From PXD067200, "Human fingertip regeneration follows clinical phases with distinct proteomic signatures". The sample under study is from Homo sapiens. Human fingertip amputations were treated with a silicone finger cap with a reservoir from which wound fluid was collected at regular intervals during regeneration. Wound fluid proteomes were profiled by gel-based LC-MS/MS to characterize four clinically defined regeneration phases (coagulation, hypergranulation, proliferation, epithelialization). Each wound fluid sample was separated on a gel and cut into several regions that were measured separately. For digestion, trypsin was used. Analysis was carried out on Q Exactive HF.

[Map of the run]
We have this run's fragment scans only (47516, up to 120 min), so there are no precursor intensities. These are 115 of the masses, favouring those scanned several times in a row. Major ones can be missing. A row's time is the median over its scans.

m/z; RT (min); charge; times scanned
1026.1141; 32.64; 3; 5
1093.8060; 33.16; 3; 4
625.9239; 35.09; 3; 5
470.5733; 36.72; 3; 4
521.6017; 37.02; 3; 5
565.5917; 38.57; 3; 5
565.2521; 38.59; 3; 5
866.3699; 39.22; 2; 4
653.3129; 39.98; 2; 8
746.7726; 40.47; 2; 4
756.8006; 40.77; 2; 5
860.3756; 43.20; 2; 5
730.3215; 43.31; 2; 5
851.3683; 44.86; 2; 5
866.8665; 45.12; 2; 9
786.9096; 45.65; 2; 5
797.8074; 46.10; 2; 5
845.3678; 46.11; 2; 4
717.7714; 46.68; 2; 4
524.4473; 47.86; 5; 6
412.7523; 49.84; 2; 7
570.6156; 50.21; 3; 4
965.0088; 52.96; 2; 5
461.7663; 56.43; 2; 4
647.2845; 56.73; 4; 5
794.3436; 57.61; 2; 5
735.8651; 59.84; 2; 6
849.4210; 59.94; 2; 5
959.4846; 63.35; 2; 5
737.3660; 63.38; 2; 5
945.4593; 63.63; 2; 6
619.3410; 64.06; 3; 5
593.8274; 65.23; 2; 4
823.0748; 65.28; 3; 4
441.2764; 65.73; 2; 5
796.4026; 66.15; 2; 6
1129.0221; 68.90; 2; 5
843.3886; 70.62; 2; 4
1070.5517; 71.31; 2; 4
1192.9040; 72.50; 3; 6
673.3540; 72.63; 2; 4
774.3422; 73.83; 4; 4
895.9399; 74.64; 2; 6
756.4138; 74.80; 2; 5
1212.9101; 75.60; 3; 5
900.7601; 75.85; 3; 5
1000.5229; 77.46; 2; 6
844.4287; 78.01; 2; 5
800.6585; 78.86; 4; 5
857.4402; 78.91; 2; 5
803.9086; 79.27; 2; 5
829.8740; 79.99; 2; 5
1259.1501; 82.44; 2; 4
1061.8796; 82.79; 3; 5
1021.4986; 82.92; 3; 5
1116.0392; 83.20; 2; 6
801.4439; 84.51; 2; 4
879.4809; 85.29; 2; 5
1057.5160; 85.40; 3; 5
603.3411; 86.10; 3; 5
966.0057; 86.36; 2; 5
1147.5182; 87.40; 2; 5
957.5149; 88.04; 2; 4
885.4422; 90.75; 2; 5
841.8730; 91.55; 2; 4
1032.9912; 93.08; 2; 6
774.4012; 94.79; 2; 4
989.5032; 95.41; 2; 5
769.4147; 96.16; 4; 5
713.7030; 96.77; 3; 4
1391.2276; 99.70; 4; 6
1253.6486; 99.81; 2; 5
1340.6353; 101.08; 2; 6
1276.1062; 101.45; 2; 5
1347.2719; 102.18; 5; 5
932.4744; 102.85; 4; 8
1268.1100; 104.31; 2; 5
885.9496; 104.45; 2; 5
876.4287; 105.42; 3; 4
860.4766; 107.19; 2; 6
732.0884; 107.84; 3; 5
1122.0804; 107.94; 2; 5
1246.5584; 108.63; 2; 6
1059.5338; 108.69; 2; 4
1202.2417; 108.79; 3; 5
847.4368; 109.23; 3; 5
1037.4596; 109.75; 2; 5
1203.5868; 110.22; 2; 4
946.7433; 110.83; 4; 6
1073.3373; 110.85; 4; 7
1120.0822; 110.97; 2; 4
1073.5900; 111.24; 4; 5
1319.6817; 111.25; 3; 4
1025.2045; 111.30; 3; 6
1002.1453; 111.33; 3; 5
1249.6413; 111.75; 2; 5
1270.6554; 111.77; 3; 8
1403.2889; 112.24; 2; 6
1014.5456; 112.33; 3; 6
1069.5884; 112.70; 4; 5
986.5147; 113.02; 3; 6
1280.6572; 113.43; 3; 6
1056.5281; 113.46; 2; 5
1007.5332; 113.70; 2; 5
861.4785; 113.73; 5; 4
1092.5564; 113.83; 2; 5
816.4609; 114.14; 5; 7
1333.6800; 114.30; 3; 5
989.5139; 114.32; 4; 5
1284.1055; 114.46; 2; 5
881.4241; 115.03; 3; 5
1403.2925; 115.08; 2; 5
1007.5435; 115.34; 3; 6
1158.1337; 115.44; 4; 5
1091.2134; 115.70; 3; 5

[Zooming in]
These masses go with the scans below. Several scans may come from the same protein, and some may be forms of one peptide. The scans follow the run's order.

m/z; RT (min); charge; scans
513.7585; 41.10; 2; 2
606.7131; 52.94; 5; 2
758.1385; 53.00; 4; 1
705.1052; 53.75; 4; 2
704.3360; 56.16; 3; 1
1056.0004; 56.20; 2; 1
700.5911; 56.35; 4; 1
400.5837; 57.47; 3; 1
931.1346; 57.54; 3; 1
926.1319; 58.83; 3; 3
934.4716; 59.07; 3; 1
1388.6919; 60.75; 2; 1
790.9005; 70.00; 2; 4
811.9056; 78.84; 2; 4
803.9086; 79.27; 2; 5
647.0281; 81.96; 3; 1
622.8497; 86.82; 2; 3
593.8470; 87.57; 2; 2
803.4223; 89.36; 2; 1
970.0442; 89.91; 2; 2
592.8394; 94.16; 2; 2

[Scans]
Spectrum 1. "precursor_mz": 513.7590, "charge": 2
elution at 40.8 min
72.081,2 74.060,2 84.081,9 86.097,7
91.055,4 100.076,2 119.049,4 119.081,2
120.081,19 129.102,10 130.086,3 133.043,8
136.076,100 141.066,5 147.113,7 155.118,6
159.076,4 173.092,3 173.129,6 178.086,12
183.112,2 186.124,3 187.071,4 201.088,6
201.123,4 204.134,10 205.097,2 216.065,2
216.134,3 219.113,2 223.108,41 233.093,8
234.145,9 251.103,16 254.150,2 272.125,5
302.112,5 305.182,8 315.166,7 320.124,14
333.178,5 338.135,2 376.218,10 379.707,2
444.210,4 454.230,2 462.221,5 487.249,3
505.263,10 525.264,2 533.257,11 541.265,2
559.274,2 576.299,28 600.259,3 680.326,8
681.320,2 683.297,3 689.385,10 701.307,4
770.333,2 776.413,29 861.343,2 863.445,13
Peaks accounted for:
y(1)+ +K 147.113
y(2)+ +S 234.145
y(3)+ +A 305.182
y(4)+ +A 376.218
y(5)+ +E 505.263
y(6)+ +A 576.299
y(7)+ +L 689.385
y(8)+ +S 776.413
y(9)+ +S 863.445
b(2)+ +YS 251.103
b(3)+ +S 338.135
y(1)-H2O+ 129.102
y(1)-NH3+ 130.086
y(2)-H2O+ 216.134
y(5)-H2O+ 487.249
y(6)-NH3+ 559.274
y(8)-H2O++ 379.707
b(2)-H2O+ 233.093
b(3)-H2O+ 320.124
a(2)+ 223.108
int(AS-H2O) 141.066
int(AS) 159.076
int(AE-CO) 173.092
int(SL-CO) 173.129
int(SL-H2O) 183.112
int(AE) 201.088
int(SL) 201.123
int(AEA) 272.125
immonium K-NH3 84.081
immonium L/I 86.097
immonium Y 136.076
ID: YSSLAEAASK
Match confidence: 99%
Competing matches: none in contention

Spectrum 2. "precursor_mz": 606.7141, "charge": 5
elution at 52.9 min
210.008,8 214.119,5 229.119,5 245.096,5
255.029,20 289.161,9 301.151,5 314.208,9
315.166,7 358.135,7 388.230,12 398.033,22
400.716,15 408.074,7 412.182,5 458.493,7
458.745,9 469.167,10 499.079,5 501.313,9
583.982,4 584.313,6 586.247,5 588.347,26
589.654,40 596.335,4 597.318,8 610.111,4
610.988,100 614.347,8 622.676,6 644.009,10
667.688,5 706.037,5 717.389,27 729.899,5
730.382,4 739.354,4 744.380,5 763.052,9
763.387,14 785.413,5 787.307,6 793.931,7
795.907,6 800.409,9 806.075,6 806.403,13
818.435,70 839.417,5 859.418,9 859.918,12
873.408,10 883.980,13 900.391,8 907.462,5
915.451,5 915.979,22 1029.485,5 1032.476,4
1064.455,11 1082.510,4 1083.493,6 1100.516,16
Peaks accounted for:
y(15)++ 915.979
y(15)+++ 610.988
y(16)+++ +V 644.009
y(17)+++ +A 667.688
y(20)+++ +GDN 763.052
y(21)+++ +E 806.075
b(3)+ +SLL 314.208
b(6)+ +SNV 614.347
b(8)+ +EG 800.409
b(9)+ +D 915.451
b(10)+ +N 1029.485
b(11)+ +A 1100.516
y(15)-NH3++ 907.462
b(6)-H2O+ 596.335
b(6)-NH3+ 597.318
b(11)-H2O+ 1082.510
b(11)-NH3+ 1083.493
int(SNV) 301.151
int(LSN) 315.166
int(GDNA) 358.135
y(20)+++ 13C 763.387
y(21)+++ 13C 806.403
ID: SLLSNVEGDNAVPMQH(+57.02)NNRPTQPLKGR
Match confidence: 20%
Competing matches: SLLSNVEGDNAVPMQHNNRPTQPLK(+57.02)GR, 15%
The site of the modification is ambiguous.

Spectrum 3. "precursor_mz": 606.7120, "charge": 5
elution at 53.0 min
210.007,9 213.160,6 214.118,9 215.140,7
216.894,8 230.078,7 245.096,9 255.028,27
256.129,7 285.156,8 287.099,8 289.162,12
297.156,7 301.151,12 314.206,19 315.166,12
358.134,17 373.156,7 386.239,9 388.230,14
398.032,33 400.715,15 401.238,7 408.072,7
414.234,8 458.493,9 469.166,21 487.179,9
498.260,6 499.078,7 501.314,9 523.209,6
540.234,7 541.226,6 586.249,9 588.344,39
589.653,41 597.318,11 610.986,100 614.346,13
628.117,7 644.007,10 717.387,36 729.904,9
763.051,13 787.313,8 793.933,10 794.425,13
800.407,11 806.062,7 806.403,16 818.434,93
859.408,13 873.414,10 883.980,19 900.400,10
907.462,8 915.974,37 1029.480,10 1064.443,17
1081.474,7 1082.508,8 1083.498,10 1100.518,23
Peaks accounted for:
y(15)++ 915.974
y(15)+++ 610.986
y(16)+++ +V 644.007
y(20)+++ 763.051
y(21)+++ +E 806.062
b(3)+ +SLL 314.206
b(4)+ +S 401.238
b(6)+ +NV 614.346
b(8)+ +EG 800.407
b(10)+ +DN 1029.480
b(11)+ +A 1100.518
y(15)-NH3++ 907.462
b(6)-NH3+ 597.318
b(11)-H2O+ 1082.508
b(11)-NH3+ 1083.498
int(NAV) 285.156
int(GDN) 287.099
int(LSN-H2O) 297.156
int(SNV) 301.151
int(LSN) 315.166
int(GDNA) 358.134
int(LSNV) 414.234
ID: SLLSNVEGDNAVPMQH(+57.02)NNRPTQPLKGR
Match confidence: 15%
Competing matches: SLLSNVEGDNAVPMQHNNRPTQPLK(+57.02)GR, 15%
The site of the modification is ambiguous.

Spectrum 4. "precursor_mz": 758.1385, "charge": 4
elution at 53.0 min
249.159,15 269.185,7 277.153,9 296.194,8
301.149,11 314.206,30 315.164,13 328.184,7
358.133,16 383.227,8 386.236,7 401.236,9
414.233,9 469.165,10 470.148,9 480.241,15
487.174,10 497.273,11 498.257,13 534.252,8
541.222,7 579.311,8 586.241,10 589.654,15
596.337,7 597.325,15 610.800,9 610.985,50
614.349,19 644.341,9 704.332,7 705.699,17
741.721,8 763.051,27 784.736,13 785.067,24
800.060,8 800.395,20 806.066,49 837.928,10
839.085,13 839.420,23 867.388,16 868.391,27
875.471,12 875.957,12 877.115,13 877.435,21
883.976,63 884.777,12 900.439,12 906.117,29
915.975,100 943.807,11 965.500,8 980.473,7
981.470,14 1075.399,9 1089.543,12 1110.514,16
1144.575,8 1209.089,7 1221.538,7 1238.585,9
Peaks accounted for:
y(15)++ 915.975
y(15)+++ 610.985
y(18)+++ +NAV 705.699
y(20)+++ +GD 763.051
y(21)+++ +E 806.066
y(22)+++ +V 839.085
y(24)+++ +SN 906.117
y(25)+++ +L 943.807
b(3)+ +SLL 314.206
b(4)+ +S 401.236
b(6)+ +NV 614.349
b(3)-H2O+ 296.194
b(4)-H2O+ 383.227
b(5)-H2O+ 497.273
b(5)-NH3+ 498.257
b(6)-H2O+ 596.337
b(6)-NH3+ 597.325
int(SNV) 301.149
int(LSN) 315.164
int(GDNA) 358.133
int(LSNV) 414.233
y(22)+++ 13C 839.420
ID: SLLSNVEGDNAVPMQH(+57.02)NNRPTQPLKGR
Match confidence: 15%
Competing matches: SLLSNVEGDNAVPMQHNNRPTQPLK(+57.02)GR, 15%
The site of the modification is ambiguous.

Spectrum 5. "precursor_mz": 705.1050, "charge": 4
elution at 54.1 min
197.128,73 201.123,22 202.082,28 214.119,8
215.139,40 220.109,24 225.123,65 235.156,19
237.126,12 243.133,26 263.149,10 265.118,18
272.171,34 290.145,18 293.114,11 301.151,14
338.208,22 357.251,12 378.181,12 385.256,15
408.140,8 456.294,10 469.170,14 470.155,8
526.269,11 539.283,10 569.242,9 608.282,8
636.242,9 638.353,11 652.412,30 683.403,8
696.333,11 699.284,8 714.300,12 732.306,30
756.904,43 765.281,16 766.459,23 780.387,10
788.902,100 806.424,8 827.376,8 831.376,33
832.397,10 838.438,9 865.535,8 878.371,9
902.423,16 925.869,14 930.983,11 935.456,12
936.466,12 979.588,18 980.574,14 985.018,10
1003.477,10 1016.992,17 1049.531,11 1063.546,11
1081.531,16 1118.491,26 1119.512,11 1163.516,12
Peaks accounted for:
y(3)+ +PLK 357.251
y(6)+ +PTQ 683.403
y(13)++ 788.902
y(13)+++ 526.269
y(14)++ +V 838.438
y(16)++ +NA 930.983
y(18)++ +GD 1016.992
y(19)++ +E 1081.531
b(2)+ +(+42.01)-SL 243.133
y(13)-CH4SO++ 756.904
y(13)-NH3++ 780.387
b(2)-H2O+ 225.123
b(3)-H2O+ 338.208
b(5)-H2O+ 539.283
b(6)-H2O+ 638.353
a(2)+ 215.139
int(SNV) 301.151
ID: (+42.01)-SLLSNVEGDNAVPM(+15.99)QHNNRPTQPLK
Match confidence: 30%
Competing matches: none in contention

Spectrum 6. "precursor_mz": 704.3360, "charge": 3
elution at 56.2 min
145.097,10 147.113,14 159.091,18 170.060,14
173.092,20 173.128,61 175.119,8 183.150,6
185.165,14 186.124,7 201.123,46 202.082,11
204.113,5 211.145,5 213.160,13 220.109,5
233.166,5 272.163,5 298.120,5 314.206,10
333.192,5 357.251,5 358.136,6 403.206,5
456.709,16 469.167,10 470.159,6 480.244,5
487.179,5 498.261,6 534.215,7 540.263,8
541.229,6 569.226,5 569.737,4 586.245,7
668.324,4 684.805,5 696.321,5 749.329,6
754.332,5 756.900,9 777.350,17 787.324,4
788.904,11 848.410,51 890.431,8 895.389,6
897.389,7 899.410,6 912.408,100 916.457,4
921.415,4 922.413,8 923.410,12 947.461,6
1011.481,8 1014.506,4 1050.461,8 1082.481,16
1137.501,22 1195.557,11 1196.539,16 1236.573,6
Peaks accounted for:
y(1)+ +R 175.119
y(3)+ +NN 403.206
y(4)+ +H 540.263
y(5)+ +Q 668.324
y(7)+ +PM(+15.99) 912.408
y(7)++ 456.709
y(8)+ +V 1011.481
y(12)++ 684.805
y(13)++ +E 749.329
y(16)++ +SNV 899.410
b(2)+ +SL 201.123
b(3)+ +L 314.206
y(7)-CH4SO+ 848.410
y(7)-NH3+ 895.389
b(5)-NH3+ 498.261
a(2)+ 173.128
int(SN) 202.082
int(GDNA) 358.136
ID: SLLSNVEGDNAVPM(+15.99)QHNNR
Match confidence: 95%
Competing matches: none in contention

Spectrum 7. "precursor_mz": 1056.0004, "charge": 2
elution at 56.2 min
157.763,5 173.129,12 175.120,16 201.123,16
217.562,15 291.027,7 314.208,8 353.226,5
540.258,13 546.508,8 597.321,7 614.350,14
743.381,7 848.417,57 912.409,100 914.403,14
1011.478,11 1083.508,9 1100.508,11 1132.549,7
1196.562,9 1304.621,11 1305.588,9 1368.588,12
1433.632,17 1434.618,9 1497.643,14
Same neutral mass as scan 6, at another charge and at about the same time. The peaks in common include that scan's b(2)+, b(3)+, y(1)+, y(4)+, y(7)+ and y(8)+.
Peaks accounted for:
y(1)+ +R 175.120
y(4)+ +HNN 540.258
y(7)+ +PM(+15.99)Q 912.409
y(8)+ +V 1011.478
y(10)+ +NA 1196.562
y(12)+ +GD 1368.588
y(13)+ +E 1497.643
b(2)+ +SL 201.123
b(3)+ +L 314.208
b(6)+ +SNV 614.350
b(7)+ +E 743.381
b(11)+ 1100.508
b(6)-NH3+ 597.321
b(11)-NH3+ 1083.508
a(2)+ 173.129
ID: SLLSNVEGDNAVPM(+15.99)QHNNR
Match confidence: 90%
Competing matches: SLLSNVEGDNAVP(+15.99)MQHNNR, 5%
The site of the modification is ambiguous.

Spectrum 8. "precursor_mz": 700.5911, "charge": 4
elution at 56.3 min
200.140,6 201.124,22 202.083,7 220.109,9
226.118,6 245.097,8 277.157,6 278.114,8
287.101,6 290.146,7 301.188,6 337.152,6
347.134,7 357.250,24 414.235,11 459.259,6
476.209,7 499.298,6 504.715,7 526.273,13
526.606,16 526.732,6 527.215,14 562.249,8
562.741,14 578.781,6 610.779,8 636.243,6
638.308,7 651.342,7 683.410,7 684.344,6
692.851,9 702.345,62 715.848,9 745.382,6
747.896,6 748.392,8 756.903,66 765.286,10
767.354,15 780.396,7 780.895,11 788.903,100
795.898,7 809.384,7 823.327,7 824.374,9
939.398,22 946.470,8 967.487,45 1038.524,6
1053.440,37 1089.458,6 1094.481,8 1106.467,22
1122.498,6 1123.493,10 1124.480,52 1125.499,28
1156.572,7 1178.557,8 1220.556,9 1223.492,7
Peaks accounted for:
y(3)+ +PLK 357.250
y(6)+ +PTQ 683.410
y(13)++ 788.903
y(13)+++ 526.273
b(2)+ +SL 201.124
b(7)+ 767.354
b(8)+ +G 824.374
b(9)+ +D 939.398
b(10)+ +N 1053.440
b(11)+ +A 1124.480
y(13)-CH4SO++ 756.903
y(13)-NH3++ 780.396
b(11)-H2O+ 1106.467
int(GDN) 287.101
int(LSNV) 414.235
y(13)+++ 13C 526.606
y(13)-NH3++ 13C 780.895
ID: SLLSNVEGDNAVPM(+15.99)QHNNRPTQPLK with an aluminium ion in place of three protons (+23.958 Da) (unlocalised)
Match confidence: 35%
Competing matches: none in contention

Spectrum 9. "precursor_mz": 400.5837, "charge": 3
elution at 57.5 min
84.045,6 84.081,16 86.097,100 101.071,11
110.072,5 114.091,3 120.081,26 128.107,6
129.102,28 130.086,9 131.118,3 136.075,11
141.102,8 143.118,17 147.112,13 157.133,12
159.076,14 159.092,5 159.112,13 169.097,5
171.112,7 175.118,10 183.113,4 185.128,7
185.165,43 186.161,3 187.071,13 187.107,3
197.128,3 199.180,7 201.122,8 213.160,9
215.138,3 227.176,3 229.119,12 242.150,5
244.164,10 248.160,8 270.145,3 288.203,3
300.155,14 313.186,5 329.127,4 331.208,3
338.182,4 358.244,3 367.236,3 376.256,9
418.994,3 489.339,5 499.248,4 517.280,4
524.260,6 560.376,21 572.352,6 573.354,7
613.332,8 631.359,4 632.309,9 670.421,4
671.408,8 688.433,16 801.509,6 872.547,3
Peaks accounted for:
y(1)+ +K 147.112
y(2)+ +T 248.160
y(3)+ +K 376.256
y(4)+ +I 489.339
y(5)+ +A 560.376
y(6)+ +Q 688.433
b(2)+ +VL 213.160
y(1)-H2O+ 129.102
y(1)-NH3+ 130.086
y(3)-H2O+ 358.244
y(6)-H2O+ 670.421
y(6)-NH3+ 671.408
a(2)+ 185.165
int(AL-CO) 157.133
int(DA-CO) 159.076
int(AL) 185.128
int(DA) 187.071
int(LD-CO) 201.122
int(LD) 229.119
int(LQ) 242.150
int(LDA) 300.155
int(ALQ) 313.186
immonium Q-NH3 84.045
immonium K-NH3 84.081
immonium L/I 86.097
immonium Q 101.071
ID: VLDALQAIKTK
Match confidence: 99%
Competing matches: none in contention

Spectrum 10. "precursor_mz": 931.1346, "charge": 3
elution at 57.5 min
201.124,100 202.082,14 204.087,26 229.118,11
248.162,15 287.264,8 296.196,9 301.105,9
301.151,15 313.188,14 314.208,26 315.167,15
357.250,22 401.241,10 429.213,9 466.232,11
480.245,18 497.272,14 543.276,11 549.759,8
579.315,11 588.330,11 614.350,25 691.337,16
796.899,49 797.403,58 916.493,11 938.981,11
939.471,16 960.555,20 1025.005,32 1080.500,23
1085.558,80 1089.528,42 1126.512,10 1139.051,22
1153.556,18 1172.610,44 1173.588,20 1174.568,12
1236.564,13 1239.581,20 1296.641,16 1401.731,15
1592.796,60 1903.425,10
Peaks accounted for:
y(3)+ +PLK 357.250
y(13)+ 1592.796
y(13)++ 796.899
y(16)++ +NAV 938.981
y(18)++ +GD 1025.005
y(19)++ +E 1089.528
y(20)++ +V 1139.051
y(22)++ +SN 1239.581
b(2)+ +SL 201.124
b(3)+ +L 314.208
b(4)+ +S 401.241
b(6)+ +NV 614.350
b(13)+ 1296.641
y(19)-H2O++ 1080.500
b(3)-H2O+ 296.196
b(5)-H2O+ 497.272
int(SN) 202.082
int(VE) 229.118
int(SNV) 301.151
int(LSN) 315.167
y(13)++ 13C 797.403
ID: SLLSNVEGDNAVPM(+15.99)QH(+15.99)NNRPTQPLK
Match confidence: 15%
Competing matches: SLLSNVEGDNAVPM(+15.99)QHNNRP(+15.99)TQPLK, 10%; SLLSNVEGDNAVP(+15.99)M(+15.99)QHNNRPTQPLK, 10%
The site of the modification is ambiguous.

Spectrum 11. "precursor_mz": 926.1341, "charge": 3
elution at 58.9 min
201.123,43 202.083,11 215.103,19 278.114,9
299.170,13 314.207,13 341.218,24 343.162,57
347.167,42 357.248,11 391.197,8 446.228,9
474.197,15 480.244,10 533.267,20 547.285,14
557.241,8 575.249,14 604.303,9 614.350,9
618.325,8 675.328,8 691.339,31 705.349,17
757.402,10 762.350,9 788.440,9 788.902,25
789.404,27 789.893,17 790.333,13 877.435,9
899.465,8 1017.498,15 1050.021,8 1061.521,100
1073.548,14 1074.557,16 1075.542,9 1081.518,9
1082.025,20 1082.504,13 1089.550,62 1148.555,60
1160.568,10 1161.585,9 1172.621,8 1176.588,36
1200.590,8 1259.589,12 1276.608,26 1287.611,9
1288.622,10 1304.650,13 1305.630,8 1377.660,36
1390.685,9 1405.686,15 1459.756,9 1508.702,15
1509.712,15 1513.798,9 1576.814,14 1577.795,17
Peaks accounted for:
y(3)+ +PLK 357.248
y(13)+ 1576.814
y(13)++ 788.902
y(18)++ 1017.498
y(19)++ +E 1082.025
y(23)++ 1288.622
b(2)+ +SL 201.123
b(3)+ +L 314.207
b(6)+ +SNV 614.350
b(12)+ 1200.590
y(19)-CH4SO++ 1050.021
y(13)++ 13C 789.404
ID: SLLSNVEGDN(+0.98)AVPM(+15.99)QHNNRPTQPLK
Match confidence: 30%
Competing matches: SLLSNVEGDNAVPM(+15.99)QHNNRPTQPLK isolated at M+1, 10%; SLLSNVEGDNAVPM(+15.99)QHNN(+0.98)RPTQPLK, 5%; SLLSNVEGDNAVPM(+15.99)Q(+0.98)HNNRPTQPLK, 5%

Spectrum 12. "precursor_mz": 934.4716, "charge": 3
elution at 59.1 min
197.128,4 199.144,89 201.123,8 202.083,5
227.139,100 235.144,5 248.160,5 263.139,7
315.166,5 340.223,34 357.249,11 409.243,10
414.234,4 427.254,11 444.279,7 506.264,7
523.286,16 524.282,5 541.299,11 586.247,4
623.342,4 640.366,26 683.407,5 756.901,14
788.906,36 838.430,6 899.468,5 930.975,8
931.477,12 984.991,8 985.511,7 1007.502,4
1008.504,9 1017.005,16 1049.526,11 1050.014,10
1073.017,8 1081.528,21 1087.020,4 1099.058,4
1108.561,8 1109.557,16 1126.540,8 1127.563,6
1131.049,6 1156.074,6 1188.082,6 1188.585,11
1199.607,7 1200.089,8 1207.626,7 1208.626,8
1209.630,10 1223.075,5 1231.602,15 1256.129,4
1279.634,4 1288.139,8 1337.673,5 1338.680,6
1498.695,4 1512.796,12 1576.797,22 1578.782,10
Peaks accounted for:
y(3)+ +PLK 357.249
y(6)+ +PTQ 683.407
y(13)+ 1576.797
y(13)++ 788.906
y(14)++ +V 838.430
y(16)++ +NA 930.975
y(18)++ +GD 1017.005
y(19)++ +E 1081.528
y(20)++ +V 1131.049
y(21)++ +N 1188.082
y(22)++ +S 1231.602
y(23)++ +L 1288.139
b(2)+ +(+26.02)-SL 227.139
b(3)+ +L 340.223
b(4)+ +S 427.254
b(5)+ +N 541.299
b(6)+ +V 640.366
b(11)+ 1126.540
b(22)++ 1223.075
y(13)-CH4SO+ 1512.796
y(13)-CH4SO++ 756.901
y(18)-NH3++ 1008.504
y(19)-CH4SO++ 1049.526
y(19)-NH3++ 1073.017
y(20)-CH4SO++ 1099.058
y(21)-CH4SO++ 1156.074
y(23)-NH3++ 1279.634
b(4)-H2O+ 409.243
b(5)-H2O+ 523.286
b(6)-NH3+ 623.342
a(2)+ 199.144
int(VP) 197.128
int(LS) 201.123
int(SN) 202.083
int(LSN) 315.166
int(LSNV) 414.234
y(16)++ 13C 931.477
y(21)++ 13C 1188.585
ID: (+26.02)-SLLSNVEGDNAVPM(+15.99)QHNNRPTQPLK
Match confidence: 35%
Competing matches: none in contention

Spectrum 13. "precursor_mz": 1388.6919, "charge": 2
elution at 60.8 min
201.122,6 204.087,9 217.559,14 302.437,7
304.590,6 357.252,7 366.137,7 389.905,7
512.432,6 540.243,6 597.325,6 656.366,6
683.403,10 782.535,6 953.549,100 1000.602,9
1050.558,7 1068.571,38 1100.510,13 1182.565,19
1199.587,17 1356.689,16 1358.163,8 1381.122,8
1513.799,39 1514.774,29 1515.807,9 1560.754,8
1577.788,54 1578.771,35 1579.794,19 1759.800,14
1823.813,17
Compared with scan 7, this peptide measures about 665.38 Da heavier. Recurring here: scan 7's b(2)+ and b(11)+. Moved by the same mass: scan 7's y(7)+ to 1577.788 (y(13)+ here).
Peaks accounted for:
y(3)+ +PLK 357.252
y(6)+ +PTQ 683.403
y(8)+ +NR 953.549
y(9)+ +N(+0.98) 1068.571
y(13)+ 1577.788
b(2)+ +SL 201.122
b(11)+ 1100.510
b(12)+ +V 1199.587
b(17)+ 1823.813
y(9)-H2O+ 1050.558
y(13)-NH3+ 1560.754
b(6)-NH3+ 597.325
b(12)-NH3+ 1182.565
prec-CH4SO++ 1356.689
ID: SLLSNVEGDNAVPM(+15.99)QHN(+0.98)NRPTQPLK
Match confidence: 75%
Competing matches: SLLSNVEGDNAVPMQH(+15.99)N(+0.98)NRPTQPLK, 10%; SLLSNVEGDNAVP(+15.99)MQHN(+0.98)NRPTQPLK, 5%
The site of the modification is ambiguous.

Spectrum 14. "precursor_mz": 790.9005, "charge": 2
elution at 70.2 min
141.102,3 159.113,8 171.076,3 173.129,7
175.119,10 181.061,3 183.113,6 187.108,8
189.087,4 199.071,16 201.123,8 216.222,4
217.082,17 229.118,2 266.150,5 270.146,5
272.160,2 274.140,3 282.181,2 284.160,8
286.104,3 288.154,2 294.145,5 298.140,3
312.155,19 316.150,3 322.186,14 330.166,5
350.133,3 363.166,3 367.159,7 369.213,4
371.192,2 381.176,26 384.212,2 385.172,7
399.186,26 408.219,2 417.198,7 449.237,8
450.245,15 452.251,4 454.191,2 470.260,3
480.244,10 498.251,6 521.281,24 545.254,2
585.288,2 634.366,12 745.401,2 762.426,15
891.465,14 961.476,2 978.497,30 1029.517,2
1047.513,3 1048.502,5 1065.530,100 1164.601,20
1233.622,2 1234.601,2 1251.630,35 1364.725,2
Peaks accounted for:
y(1)+ +R 175.119
y(2)+ +F 322.186
y(3)+ +Q 450.245
y(4)+ +A 521.281
y(5)+ +L 634.366
y(6)+ +Q 762.426
y(7)+ +E 891.465
y(8)+ +S 978.497
y(9)+ +S 1065.530
y(10)+ +V 1164.601
y(11)+ +S 1251.630
y(12)+ +I 1364.725
b(2)+ +ES 217.082
b(3)+ +I 330.166
b(4)+ +S 417.198
y(6)-NH3+ 745.401
y(8)-NH3+ 961.476
y(9)-H2O+ 1047.513
y(9)-NH3+ 1048.502
y(11)-H2O+ 1233.622
y(11)-NH3+ 1234.601
b(2)-H2O+ 199.071
b(3)-H2O+ 312.155
b(4)-H2O+ 399.186
b(5)-H2O+ 498.251
b(6)-H2O+ 585.288
a(2)+ 189.087
int(SV-CO) 159.113
int(SI-CO) 173.129
int(SI-H2O) 183.113
int(SV) 187.108
int(SI) 201.123
int(SIS-H2O) 270.146
int(SVS) 274.140
int(SIS) 288.154
int(EQL) 371.192
ID: ESISVSSEQLAQFR
Match confidence: 99%
Competing matches: none in contention

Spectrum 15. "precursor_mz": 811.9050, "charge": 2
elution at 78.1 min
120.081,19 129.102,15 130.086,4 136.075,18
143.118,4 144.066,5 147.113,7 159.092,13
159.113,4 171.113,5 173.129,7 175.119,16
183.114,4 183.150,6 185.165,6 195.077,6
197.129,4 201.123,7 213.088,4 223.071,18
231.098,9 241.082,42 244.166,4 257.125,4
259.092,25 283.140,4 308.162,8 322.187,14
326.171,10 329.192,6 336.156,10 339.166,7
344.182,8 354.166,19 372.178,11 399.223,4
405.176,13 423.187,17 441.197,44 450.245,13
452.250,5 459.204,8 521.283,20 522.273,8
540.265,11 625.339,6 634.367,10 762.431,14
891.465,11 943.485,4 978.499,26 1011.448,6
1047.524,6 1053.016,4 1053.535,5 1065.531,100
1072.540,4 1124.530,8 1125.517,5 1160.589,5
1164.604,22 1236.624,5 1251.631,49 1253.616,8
Relative to scan 14, this peptide measures about 42.01 Da heavier. The peaks in common include that scan's y(4)+, y(5)+, y(6)+, y(7)+, y(8)+, y(9)+, y(10)+ and y(11)+. Shifted by that mass: scan 14's b(2)+ to 259.092, b(3)+ to 372.178, b(4)+ to 459.204.
Peaks accounted for:
y(1)+ +R 175.119
y(2)+ +F 322.187
y(3)+ +Q 450.245
y(4)+ +A 521.283
y(5)+ +L 634.367
y(6)+ +Q 762.431
y(7)+ +E 891.465
y(8)+ +S 978.499
y(9)+ +S 1065.531
y(10)+ +V 1164.604
y(11)+ +S 1251.631
b(2)+ +(+42.01)-ES 259.092
b(3)+ +I 372.178
b(4)+ +S 459.204
y(9)-H2O+ 1047.524
b(2)-H2O+ 241.082
b(3)-H2O+ 354.166
b(4)-H2O+ 441.197
b(5)-H2O+ 540.265
a(1)+ 144.066
a(2)+ 231.098
a(3)+ 344.182
int(SI-CO) 173.129
int(SI-H2O) 183.114
int(SI) 201.123
immonium F 120.081
ID: (+42.01)-ESISVSSEQLAQFR
Match confidence: 85%
Competing matches: none in contention

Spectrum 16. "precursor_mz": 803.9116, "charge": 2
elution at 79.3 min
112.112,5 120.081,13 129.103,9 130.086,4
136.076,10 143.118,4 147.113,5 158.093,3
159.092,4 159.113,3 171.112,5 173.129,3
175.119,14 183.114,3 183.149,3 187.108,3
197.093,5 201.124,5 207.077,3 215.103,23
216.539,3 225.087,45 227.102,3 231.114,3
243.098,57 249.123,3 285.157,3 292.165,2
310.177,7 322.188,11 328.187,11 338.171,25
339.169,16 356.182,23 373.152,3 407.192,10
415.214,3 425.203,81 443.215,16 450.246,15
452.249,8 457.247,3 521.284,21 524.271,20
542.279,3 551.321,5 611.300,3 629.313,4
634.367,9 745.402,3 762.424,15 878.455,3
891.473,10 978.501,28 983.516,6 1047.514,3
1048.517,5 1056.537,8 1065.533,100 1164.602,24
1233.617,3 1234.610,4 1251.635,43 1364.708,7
Against scan 14, the neutral mass is about 26.02 Da heavier. The peaks in common include that scan's y(5)+, y(6)+, y(7)+, y(8)+, y(9)+, y(10)+, y(11)+ and y(12)+. Shifted by that mass: scan 14's b(2)+ to 243.098, b(3)+ to 356.182, b(4)+ to 443.215.
Peaks accounted for:
y(1)+ +R 175.119
y(2)+ +F 322.188
y(3)+ +Q 450.246
y(4)+ +A 521.284
y(5)+ +L 634.367
y(6)+ +Q 762.424
y(7)+ +E 891.473
y(8)+ +S 978.501
y(9)+ +S 1065.533
y(10)+ +V 1164.602
y(11)+ +S 1251.635
y(12)+ +I 1364.708
b(2)+ +(+26.02)-ES 243.098
b(3)+ +I 356.182
b(4)+ +S 443.215
b(5)+ +V 542.279
b(6)+ +S 629.313
y(1)-NH3+ 158.093
y(6)-NH3+ 745.402
y(9)-H2O+ 1047.514
y(9)-NH3+ 1048.517
y(11)-H2O+ 1233.617
y(11)-NH3+ 1234.610
b(2)-H2O+ 225.087
b(3)-H2O+ 338.171
b(4)-H2O+ 425.203
b(5)-H2O+ 524.271
b(6)-H2O+ 611.300
a(2)+ 215.103
a(3)+ 328.187
int(SV-CO) 159.113
int(SI-CO) 173.129
int(SI-H2O) 183.114
int(SV) 187.108
int(SI) 201.124
immonium F 120.081
ID: (+26.02)-ESISVSSEQLAQFR
Match confidence: 85%
Competing matches: none in contention

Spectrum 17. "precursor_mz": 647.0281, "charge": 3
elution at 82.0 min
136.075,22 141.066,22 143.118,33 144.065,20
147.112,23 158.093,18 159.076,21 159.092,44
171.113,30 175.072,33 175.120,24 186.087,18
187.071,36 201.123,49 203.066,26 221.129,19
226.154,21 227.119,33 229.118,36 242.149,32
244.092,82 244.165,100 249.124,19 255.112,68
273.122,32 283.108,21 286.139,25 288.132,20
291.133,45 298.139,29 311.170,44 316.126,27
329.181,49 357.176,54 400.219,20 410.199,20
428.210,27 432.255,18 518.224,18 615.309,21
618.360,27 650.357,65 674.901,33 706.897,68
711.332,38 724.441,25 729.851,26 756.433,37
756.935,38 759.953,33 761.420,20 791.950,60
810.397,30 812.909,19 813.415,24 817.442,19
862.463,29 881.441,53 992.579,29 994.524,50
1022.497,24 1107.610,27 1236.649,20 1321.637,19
Peaks accounted for:
y(1)+ +K 147.112
y(2)+ +P 244.165
y(6)+ 615.309
y(12)++ 650.357
y(13)++ +I 706.897
y(14)++ +V 756.433
y(15)++ +A 791.950
b(2)+ +AD 187.071
b(3)+ +G 244.092
b(4)+ +L 357.176
b(5)+ +A 428.210
y(2)-H2O+ 226.154
b(5)-H2O+ 410.199
a(2)+ 159.076
a(4)+ 329.181
a(5)+ 400.219
int(GLA) 242.149
int(DGL) 286.139
y(14)++ 13C 756.935
ID: ADGLAVIGVLMK(+57.02)VGEANPK
Match confidence: 40%
Competing matches: ADGLAVIGVLM(+57.02)KVGEANPK, 35%
The site of the modification is ambiguous.

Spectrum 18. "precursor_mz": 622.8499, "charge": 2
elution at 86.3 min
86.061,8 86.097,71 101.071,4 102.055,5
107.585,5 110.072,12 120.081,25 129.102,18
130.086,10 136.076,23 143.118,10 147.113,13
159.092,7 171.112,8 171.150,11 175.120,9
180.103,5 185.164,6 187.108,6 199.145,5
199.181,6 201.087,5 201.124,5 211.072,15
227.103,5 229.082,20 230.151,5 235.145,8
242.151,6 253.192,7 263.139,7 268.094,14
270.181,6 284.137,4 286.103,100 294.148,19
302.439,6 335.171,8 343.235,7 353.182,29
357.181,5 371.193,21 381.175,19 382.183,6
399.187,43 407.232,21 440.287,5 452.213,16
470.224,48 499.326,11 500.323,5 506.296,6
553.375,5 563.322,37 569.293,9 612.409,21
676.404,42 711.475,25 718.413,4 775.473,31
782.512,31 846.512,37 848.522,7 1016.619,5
Peaks accounted for:
y(1)+ +K 147.113
y(2)+ +M(+15.99) 294.148
y(3)+ +L 407.232
y(4)+ +V 506.296
y(5)+ +G 563.322
y(6)+ +I 676.404
y(7)+ +V 775.473
y(8)+ +A 846.512
y(10)+ +GL 1016.619
b(2)+ +(+42.01)-AD 229.082
b(3)+ +G 286.103
b(4)+ +L 399.187
b(5)+ +A 470.224
b(6)+ +V 569.293
y(1)-H2O+ 129.102
y(1)-NH3+ 130.086
y(2)-CH4SO+ 230.151
y(3)-CH4SO+ 343.235
y(5)-CH4SO+ 499.326
y(6)-CH4SO+ 612.409
y(7)-CH4SO+ 711.475
y(8)-CH4SO+ 782.512
b(2)-H2O+ 211.072
b(3)-H2O+ 268.094
b(4)-H2O+ 381.175
b(5)-H2O+ 452.213
a(1)+ 86.061
a(2)+ 201.087
a(4)+ 371.193
int(GL-CO) 143.118
int(GL) 171.112
int(GLA) 242.151
int(VIG) 270.181
immonium L/I 86.097
ID: (+42.01)-ADGLAVIGVLM(+15.99)K
Match confidence: 85%
Competing matches: none in contention

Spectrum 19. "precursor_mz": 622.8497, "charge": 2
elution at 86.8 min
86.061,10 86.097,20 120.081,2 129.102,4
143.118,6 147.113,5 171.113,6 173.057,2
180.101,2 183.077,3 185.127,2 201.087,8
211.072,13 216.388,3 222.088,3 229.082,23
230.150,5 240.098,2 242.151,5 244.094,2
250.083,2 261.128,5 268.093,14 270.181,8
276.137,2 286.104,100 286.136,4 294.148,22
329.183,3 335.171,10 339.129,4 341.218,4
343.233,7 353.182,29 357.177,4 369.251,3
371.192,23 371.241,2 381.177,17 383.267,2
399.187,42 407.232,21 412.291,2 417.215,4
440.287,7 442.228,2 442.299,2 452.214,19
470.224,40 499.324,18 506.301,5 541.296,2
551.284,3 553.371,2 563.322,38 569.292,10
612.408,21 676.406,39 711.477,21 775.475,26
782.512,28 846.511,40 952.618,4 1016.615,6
Same precursor as scan 18. Shared peaks include that scan's y(2)+, y(3)+, y(4)+, y(5)+, y(6)+, y(7)+, y(8)+ and y(10)+.
Peaks accounted for:
y(1)+ +K 147.113
y(2)+ +M(+15.99) 294.148
y(3)+ +L 407.232
y(4)+ +V 506.301
y(5)+ +G 563.322
y(6)+ +I 676.406
y(7)+ +V 775.475
y(8)+ +A 846.511
y(10)+ +GL 1016.615
b(2)+ +(+42.01)-AD 229.082
b(3)+ +G 286.104
b(4)+ +L 399.187
b(5)+ +A 470.224
b(6)+ +V 569.292
y(1)-H2O+ 129.102
y(2)-CH4SO+ 230.150
y(2)-H2O+ 276.137
y(3)-CH4SO+ 343.233
y(4)-CH4SO+ 442.299
y(5)-CH4SO+ 499.324
y(6)-CH4SO+ 612.408
y(7)-CH4SO+ 711.477
y(8)-CH4SO+ 782.512
y(10)-CH4SO+ 952.618
b(2)-H2O+ 211.072
b(3)-H2O+ 268.093
b(4)-H2O+ 381.177
b(5)-H2O+ 452.214
b(6)-H2O+ 551.284
a(1)+ 86.061
a(2)+ 201.087
a(4)+ 371.192
a(5)+ 442.228
a(6)+ 541.296
int(GL-CO) 143.118
int(GL) 171.113
int(DG) 173.057
int(LA) 185.127
int(GLA) 242.151
int(LM(+15.99)) 261.128
int(VIG) 270.181
int(GLAV) 341.218
int(DGLA) 357.177
int(VIGV) 369.251
int(IGVL) 383.267
int(GVLM(+15.99)) 417.215
immonium L/I 86.097
ID: (+42.01)-ADGLAVIGVLM(+15.99)K
Match confidence: 80%
Competing matches: none in contention

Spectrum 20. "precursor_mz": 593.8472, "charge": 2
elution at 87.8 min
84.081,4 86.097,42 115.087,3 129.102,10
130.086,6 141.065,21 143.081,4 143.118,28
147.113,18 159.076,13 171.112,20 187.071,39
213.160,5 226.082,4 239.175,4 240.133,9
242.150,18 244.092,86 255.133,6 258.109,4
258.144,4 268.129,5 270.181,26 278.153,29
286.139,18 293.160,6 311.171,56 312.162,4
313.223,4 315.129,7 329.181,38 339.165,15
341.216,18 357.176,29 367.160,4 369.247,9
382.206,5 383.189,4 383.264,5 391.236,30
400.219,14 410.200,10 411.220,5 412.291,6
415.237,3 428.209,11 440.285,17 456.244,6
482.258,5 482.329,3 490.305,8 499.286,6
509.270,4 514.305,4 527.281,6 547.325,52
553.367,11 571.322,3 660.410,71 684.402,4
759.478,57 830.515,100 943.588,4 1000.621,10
Peaks accounted for:
y(1)+ +K 147.113
y(2)+ +M 278.153
y(3)+ +L 391.236
y(4)+ +V 490.305
y(5)+ +G 547.325
y(6)+ +I 660.410
y(7)+ +V 759.478
y(8)+ +A 830.515
y(10)+ +GL 1000.621
b(2)+ +AD 187.071
b(3)+ +G 244.092
b(4)+ +L 357.176
b(5)+ +A 428.209
b(6)+ +V 527.281
y(1)-H2O+ 129.102
y(1)-NH3+ 130.086
b(3)-H2O+ 226.082
b(4)-H2O+ 339.165
b(5)-H2O+ 410.200
b(6)-H2O+ 509.270
a(2)+ 159.076
a(4)+ 329.181
a(5)+ 400.219
a(6)+ 499.286
int(GL-CO) 143.118
int(GL) 171.112
int(VI) 213.160
int(GLA) 242.150
int(VIG) 270.181
int(DGL) 286.139
int(GLAV) 341.216
int(VIGV) 369.247
int(IGVL) 383.264
immonium K-NH3 84.081
immonium L/I 86.097
ID: ADGLAVIGVLMK
Match confidence: 99%
Competing matches: none in contention

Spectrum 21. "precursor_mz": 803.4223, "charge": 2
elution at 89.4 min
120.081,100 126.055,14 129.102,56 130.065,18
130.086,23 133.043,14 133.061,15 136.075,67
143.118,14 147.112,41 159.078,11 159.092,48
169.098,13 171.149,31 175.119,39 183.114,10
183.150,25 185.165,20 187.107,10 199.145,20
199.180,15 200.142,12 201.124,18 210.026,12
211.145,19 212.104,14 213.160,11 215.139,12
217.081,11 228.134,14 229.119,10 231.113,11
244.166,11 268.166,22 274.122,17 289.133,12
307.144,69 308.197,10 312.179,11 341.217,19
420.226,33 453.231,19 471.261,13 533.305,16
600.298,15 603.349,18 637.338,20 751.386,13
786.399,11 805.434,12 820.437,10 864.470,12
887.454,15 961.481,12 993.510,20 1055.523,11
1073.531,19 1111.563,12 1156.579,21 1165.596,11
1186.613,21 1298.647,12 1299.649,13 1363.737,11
Peaks accounted for:
y(1)+ +K 147.112
y(2)+ +C(+57.02) 307.144
y(3)+ +I 420.226
y(4)+ +I 533.305
y(6)+ +TW 820.437
y(10)+ 1298.647
b(3)+ +PPL 308.197
b(4)+ +Y 471.261
b(5)+ +E 600.298
b(7)+ +SV 786.399
b(8)+ +T 887.454
b(9)+ +W 1073.531
b(10)+ +I 1186.613
y(1)-H2O+ 129.102
y(1)-NH3+ 130.086
y(2)-H2O+ 289.133
b(9)-H2O+ 1055.523
immonium C(cam) 133.043
immonium Y 136.075
immonium W 159.092
y(10)+ 13C 1299.649
ID: PPLYESVTWIIC(+57.02)K
Match confidence: 98%
Competing matches: none in contention

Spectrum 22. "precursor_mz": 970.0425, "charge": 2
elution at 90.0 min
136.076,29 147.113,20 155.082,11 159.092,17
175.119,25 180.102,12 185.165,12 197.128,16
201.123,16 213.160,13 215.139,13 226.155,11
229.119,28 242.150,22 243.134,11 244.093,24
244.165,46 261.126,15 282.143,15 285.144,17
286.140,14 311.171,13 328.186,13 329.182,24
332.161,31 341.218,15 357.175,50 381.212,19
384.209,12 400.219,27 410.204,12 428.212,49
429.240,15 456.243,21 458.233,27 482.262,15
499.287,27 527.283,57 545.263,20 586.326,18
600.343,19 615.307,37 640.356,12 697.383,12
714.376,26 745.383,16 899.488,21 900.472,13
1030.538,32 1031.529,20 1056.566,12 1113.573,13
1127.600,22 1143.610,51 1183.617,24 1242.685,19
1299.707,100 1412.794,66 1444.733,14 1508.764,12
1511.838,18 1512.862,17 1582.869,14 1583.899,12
Against scan 20, this peptide measures about 752.39 Da heavier. The peaks in common include that scan's b(3)+, b(4)+, b(5)+, b(6)+ and y(1)+. Moved by the same mass: scan 20's y(2)+ to 1030.538 (y(9)+ here), y(3)+ to 1143.610 (y(10)+ here), y(4)+ to 1242.685 (y(11)+ here), y(5)+ to 1299.707 (y(12)+ here), y(6)+ to 1412.794 (y(13)+ here).
Peaks accounted for:
y(1)+ +K 147.113
y(2)+ +P 244.165
y(4)+ +AN 429.240
y(6)+ +GE 615.307
y(7)+ +V 714.376
y(8)+ +K(+57.02) 899.488
y(9)+ +M 1030.538
y(10)+ +L 1143.610
y(11)+ +V 1242.685
y(12)+ +G 1299.707
y(13)+ +I 1412.794
y(14)+ +V 1511.838
y(15)+ +A 1582.869
b(3)+ +ADG 244.093
b(4)+ +L 357.175
b(5)+ +A 428.212
b(6)+ +V 527.283
b(7)+ +I 640.356
b(8)+ +G 697.383
y(2)-H2O+ 226.155
b(5)-H2O+ 410.204
a(4)+ 329.182
a(5)+ 400.219
a(6)+ 499.287
int(VI-CO) 185.165
int(VI) 213.160
int(GLA) 242.150
int(DGL) 286.140
int(GLAV) 341.218
ID: ADGLAVIGVLMK(+57.02)VGEANPK
Match confidence: 90%
Competing matches: none in contention

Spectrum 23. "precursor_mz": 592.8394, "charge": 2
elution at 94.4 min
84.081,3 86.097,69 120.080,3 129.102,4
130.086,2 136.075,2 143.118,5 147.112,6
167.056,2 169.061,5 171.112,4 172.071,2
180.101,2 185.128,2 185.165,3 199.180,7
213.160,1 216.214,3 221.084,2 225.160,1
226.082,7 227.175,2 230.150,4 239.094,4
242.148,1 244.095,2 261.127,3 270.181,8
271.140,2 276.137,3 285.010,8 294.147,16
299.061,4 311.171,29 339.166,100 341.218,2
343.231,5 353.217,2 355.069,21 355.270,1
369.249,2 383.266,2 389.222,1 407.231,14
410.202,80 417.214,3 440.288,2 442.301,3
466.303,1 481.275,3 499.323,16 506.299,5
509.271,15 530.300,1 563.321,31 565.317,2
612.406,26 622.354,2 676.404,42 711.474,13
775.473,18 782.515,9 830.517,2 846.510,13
Compared with scan 18, the neutral mass is about 60.02 Da lighter. Shared peaks include that scan's y(1)+, y(2)+, y(3)+, y(4)+, y(5)+, y(6)+, y(7)+ and y(8)+. Shifted by that mass: that scan's b(2)+ to 169.061, b(3)+ to 226.082, b(4)+ to 339.166, b(5)+ to 410.202, b(6)+ to 509.271.
Peaks accounted for:
y(1)+ +K 147.112
y(2)+ +M(+15.99) 294.147
y(3)+ +L 407.231
y(4)+ +V 506.299
y(5)+ +G 563.321
y(6)+ +I 676.404
y(7)+ +V 775.473
y(8)+ +A 846.510
b(2)+ +AD(-18.01) 169.061
b(3)+ +G 226.082
b(4)+ +L 339.166
b(5)+ +A 410.202
b(6)+ +V 509.271
b(7)+ +I 622.354
y(1)-H2O+ 129.102
y(1)-NH3+ 130.086
y(2)-CH4SO+ 230.150
y(2)-H2O+ 276.137
y(3)-CH4SO+ 343.231
y(3)-H2O+ 389.222
y(4)-CH4SO+ 442.301
y(5)-CH4SO+ 499.323
y(6)-CH4SO+ 612.406
y(7)-CH4SO+ 711.474
y(8)-CH4SO+ 782.515
a(4)+ 311.171
a(6)+ 481.275
int(GL-CO) 143.118
int(GL) 171.112
int(LA) 185.128
int(VI-CO) 185.165
int(VI) 213.160
int(GLA) 242.148
int(LM(+15.99)) 261.127
int(VIG) 270.181
int(GLAV) 341.218
int(VIGV) 369.249
int(IGVL) 383.266
int(GVLM(+15.99)) 417.214
immonium K-NH3 84.081
immonium L/I 86.097
ID: AD(-18.01)GLAVIGVLM(+15.99)K
Match confidence: 85%
Competing matches: none in contention

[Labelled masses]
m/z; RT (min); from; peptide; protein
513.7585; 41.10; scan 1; YSSLAEAASK; CA1
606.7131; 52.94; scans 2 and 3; SLLSNVEGDNAVPMQH(+57.02)NNRPTQPLKGR (only a guess); CA1, if the peptide is right
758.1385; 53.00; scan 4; SLLSNVEGDNAVPMQH(+57.02)NNRPTQPLKGR (only a guess); CA1, if the peptide is right
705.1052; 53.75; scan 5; (+42.01)-SLLSNVEGDNAVPM(+15.99)QHNNRPTQPLK (only a guess); CA1, if the peptide is right
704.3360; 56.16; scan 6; SLLSNVEGDNAVPM(+15.99)QHNNR; CA1
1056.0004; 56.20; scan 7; SLLSNVEGDNAVPM(+15.99)QHNNR (site uncertain); CA1
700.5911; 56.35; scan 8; SLLSNVEGDNAVPM(+15.99)QHNNRPTQPLK with an aluminium ion in place of three protons (+23.958 Da); the site is not settled (only a guess); CA1, if the peptide is right
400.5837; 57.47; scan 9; VLDALQAIKTK; CA1
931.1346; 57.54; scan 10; SLLSNVEGDNAVPM(+15.99)QH(+15.99)NNRPTQPLK (only a guess); CA1, if the peptide is right
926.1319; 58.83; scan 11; SLLSNVEGDN(+0.98)AVPM(+15.99)QHNNRPTQPLK (only a guess); CA1, if the peptide is right
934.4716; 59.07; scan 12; (+26.02)-SLLSNVEGDNAVPM(+15.99)QHNNRPTQPLK (only a guess); CA1, if the peptide is right
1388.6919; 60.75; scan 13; SLLSNVEGDNAVPM(+15.99)QHN(+0.98)NRPTQPLK (site uncertain); CA1
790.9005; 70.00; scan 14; ESISVSSEQLAQFR; CA1
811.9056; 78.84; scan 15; (+42.01)-ESISVSSEQLAQFR; CA1
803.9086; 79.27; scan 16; (+26.02)-ESISVSSEQLAQFR; CA1
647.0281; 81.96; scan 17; ADGLAVIGVLMK(+57.02)VGEANPK (only a guess); CA1, if the peptide is right
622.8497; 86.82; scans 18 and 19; (+42.01)-ADGLAVIGVLM(+15.99)K; CA1
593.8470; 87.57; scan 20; ADGLAVIGVLMK; CA1
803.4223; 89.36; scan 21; PPLYESVTWIIC(+57.02)K; CA1
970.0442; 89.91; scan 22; ADGLAVIGVLMK(+57.02)VGEANPK; CA1
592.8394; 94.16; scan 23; AD(-18.01)GLAVIGVLM(+15.99)K; CA1

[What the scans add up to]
- Scans 1, 6, 7, 9, 13, 14, 15, 16, 18, 20, 21, 22 and 23: 8 peptides of Carbonic anhydrase 1 (CA1, P00915). These scans cover residues 129-157, 161-171 and 202-253 of its 261 residues. Scans 2, 3, 4, 5, 8, 10, 11, 12, 17 and 19 may belong here too.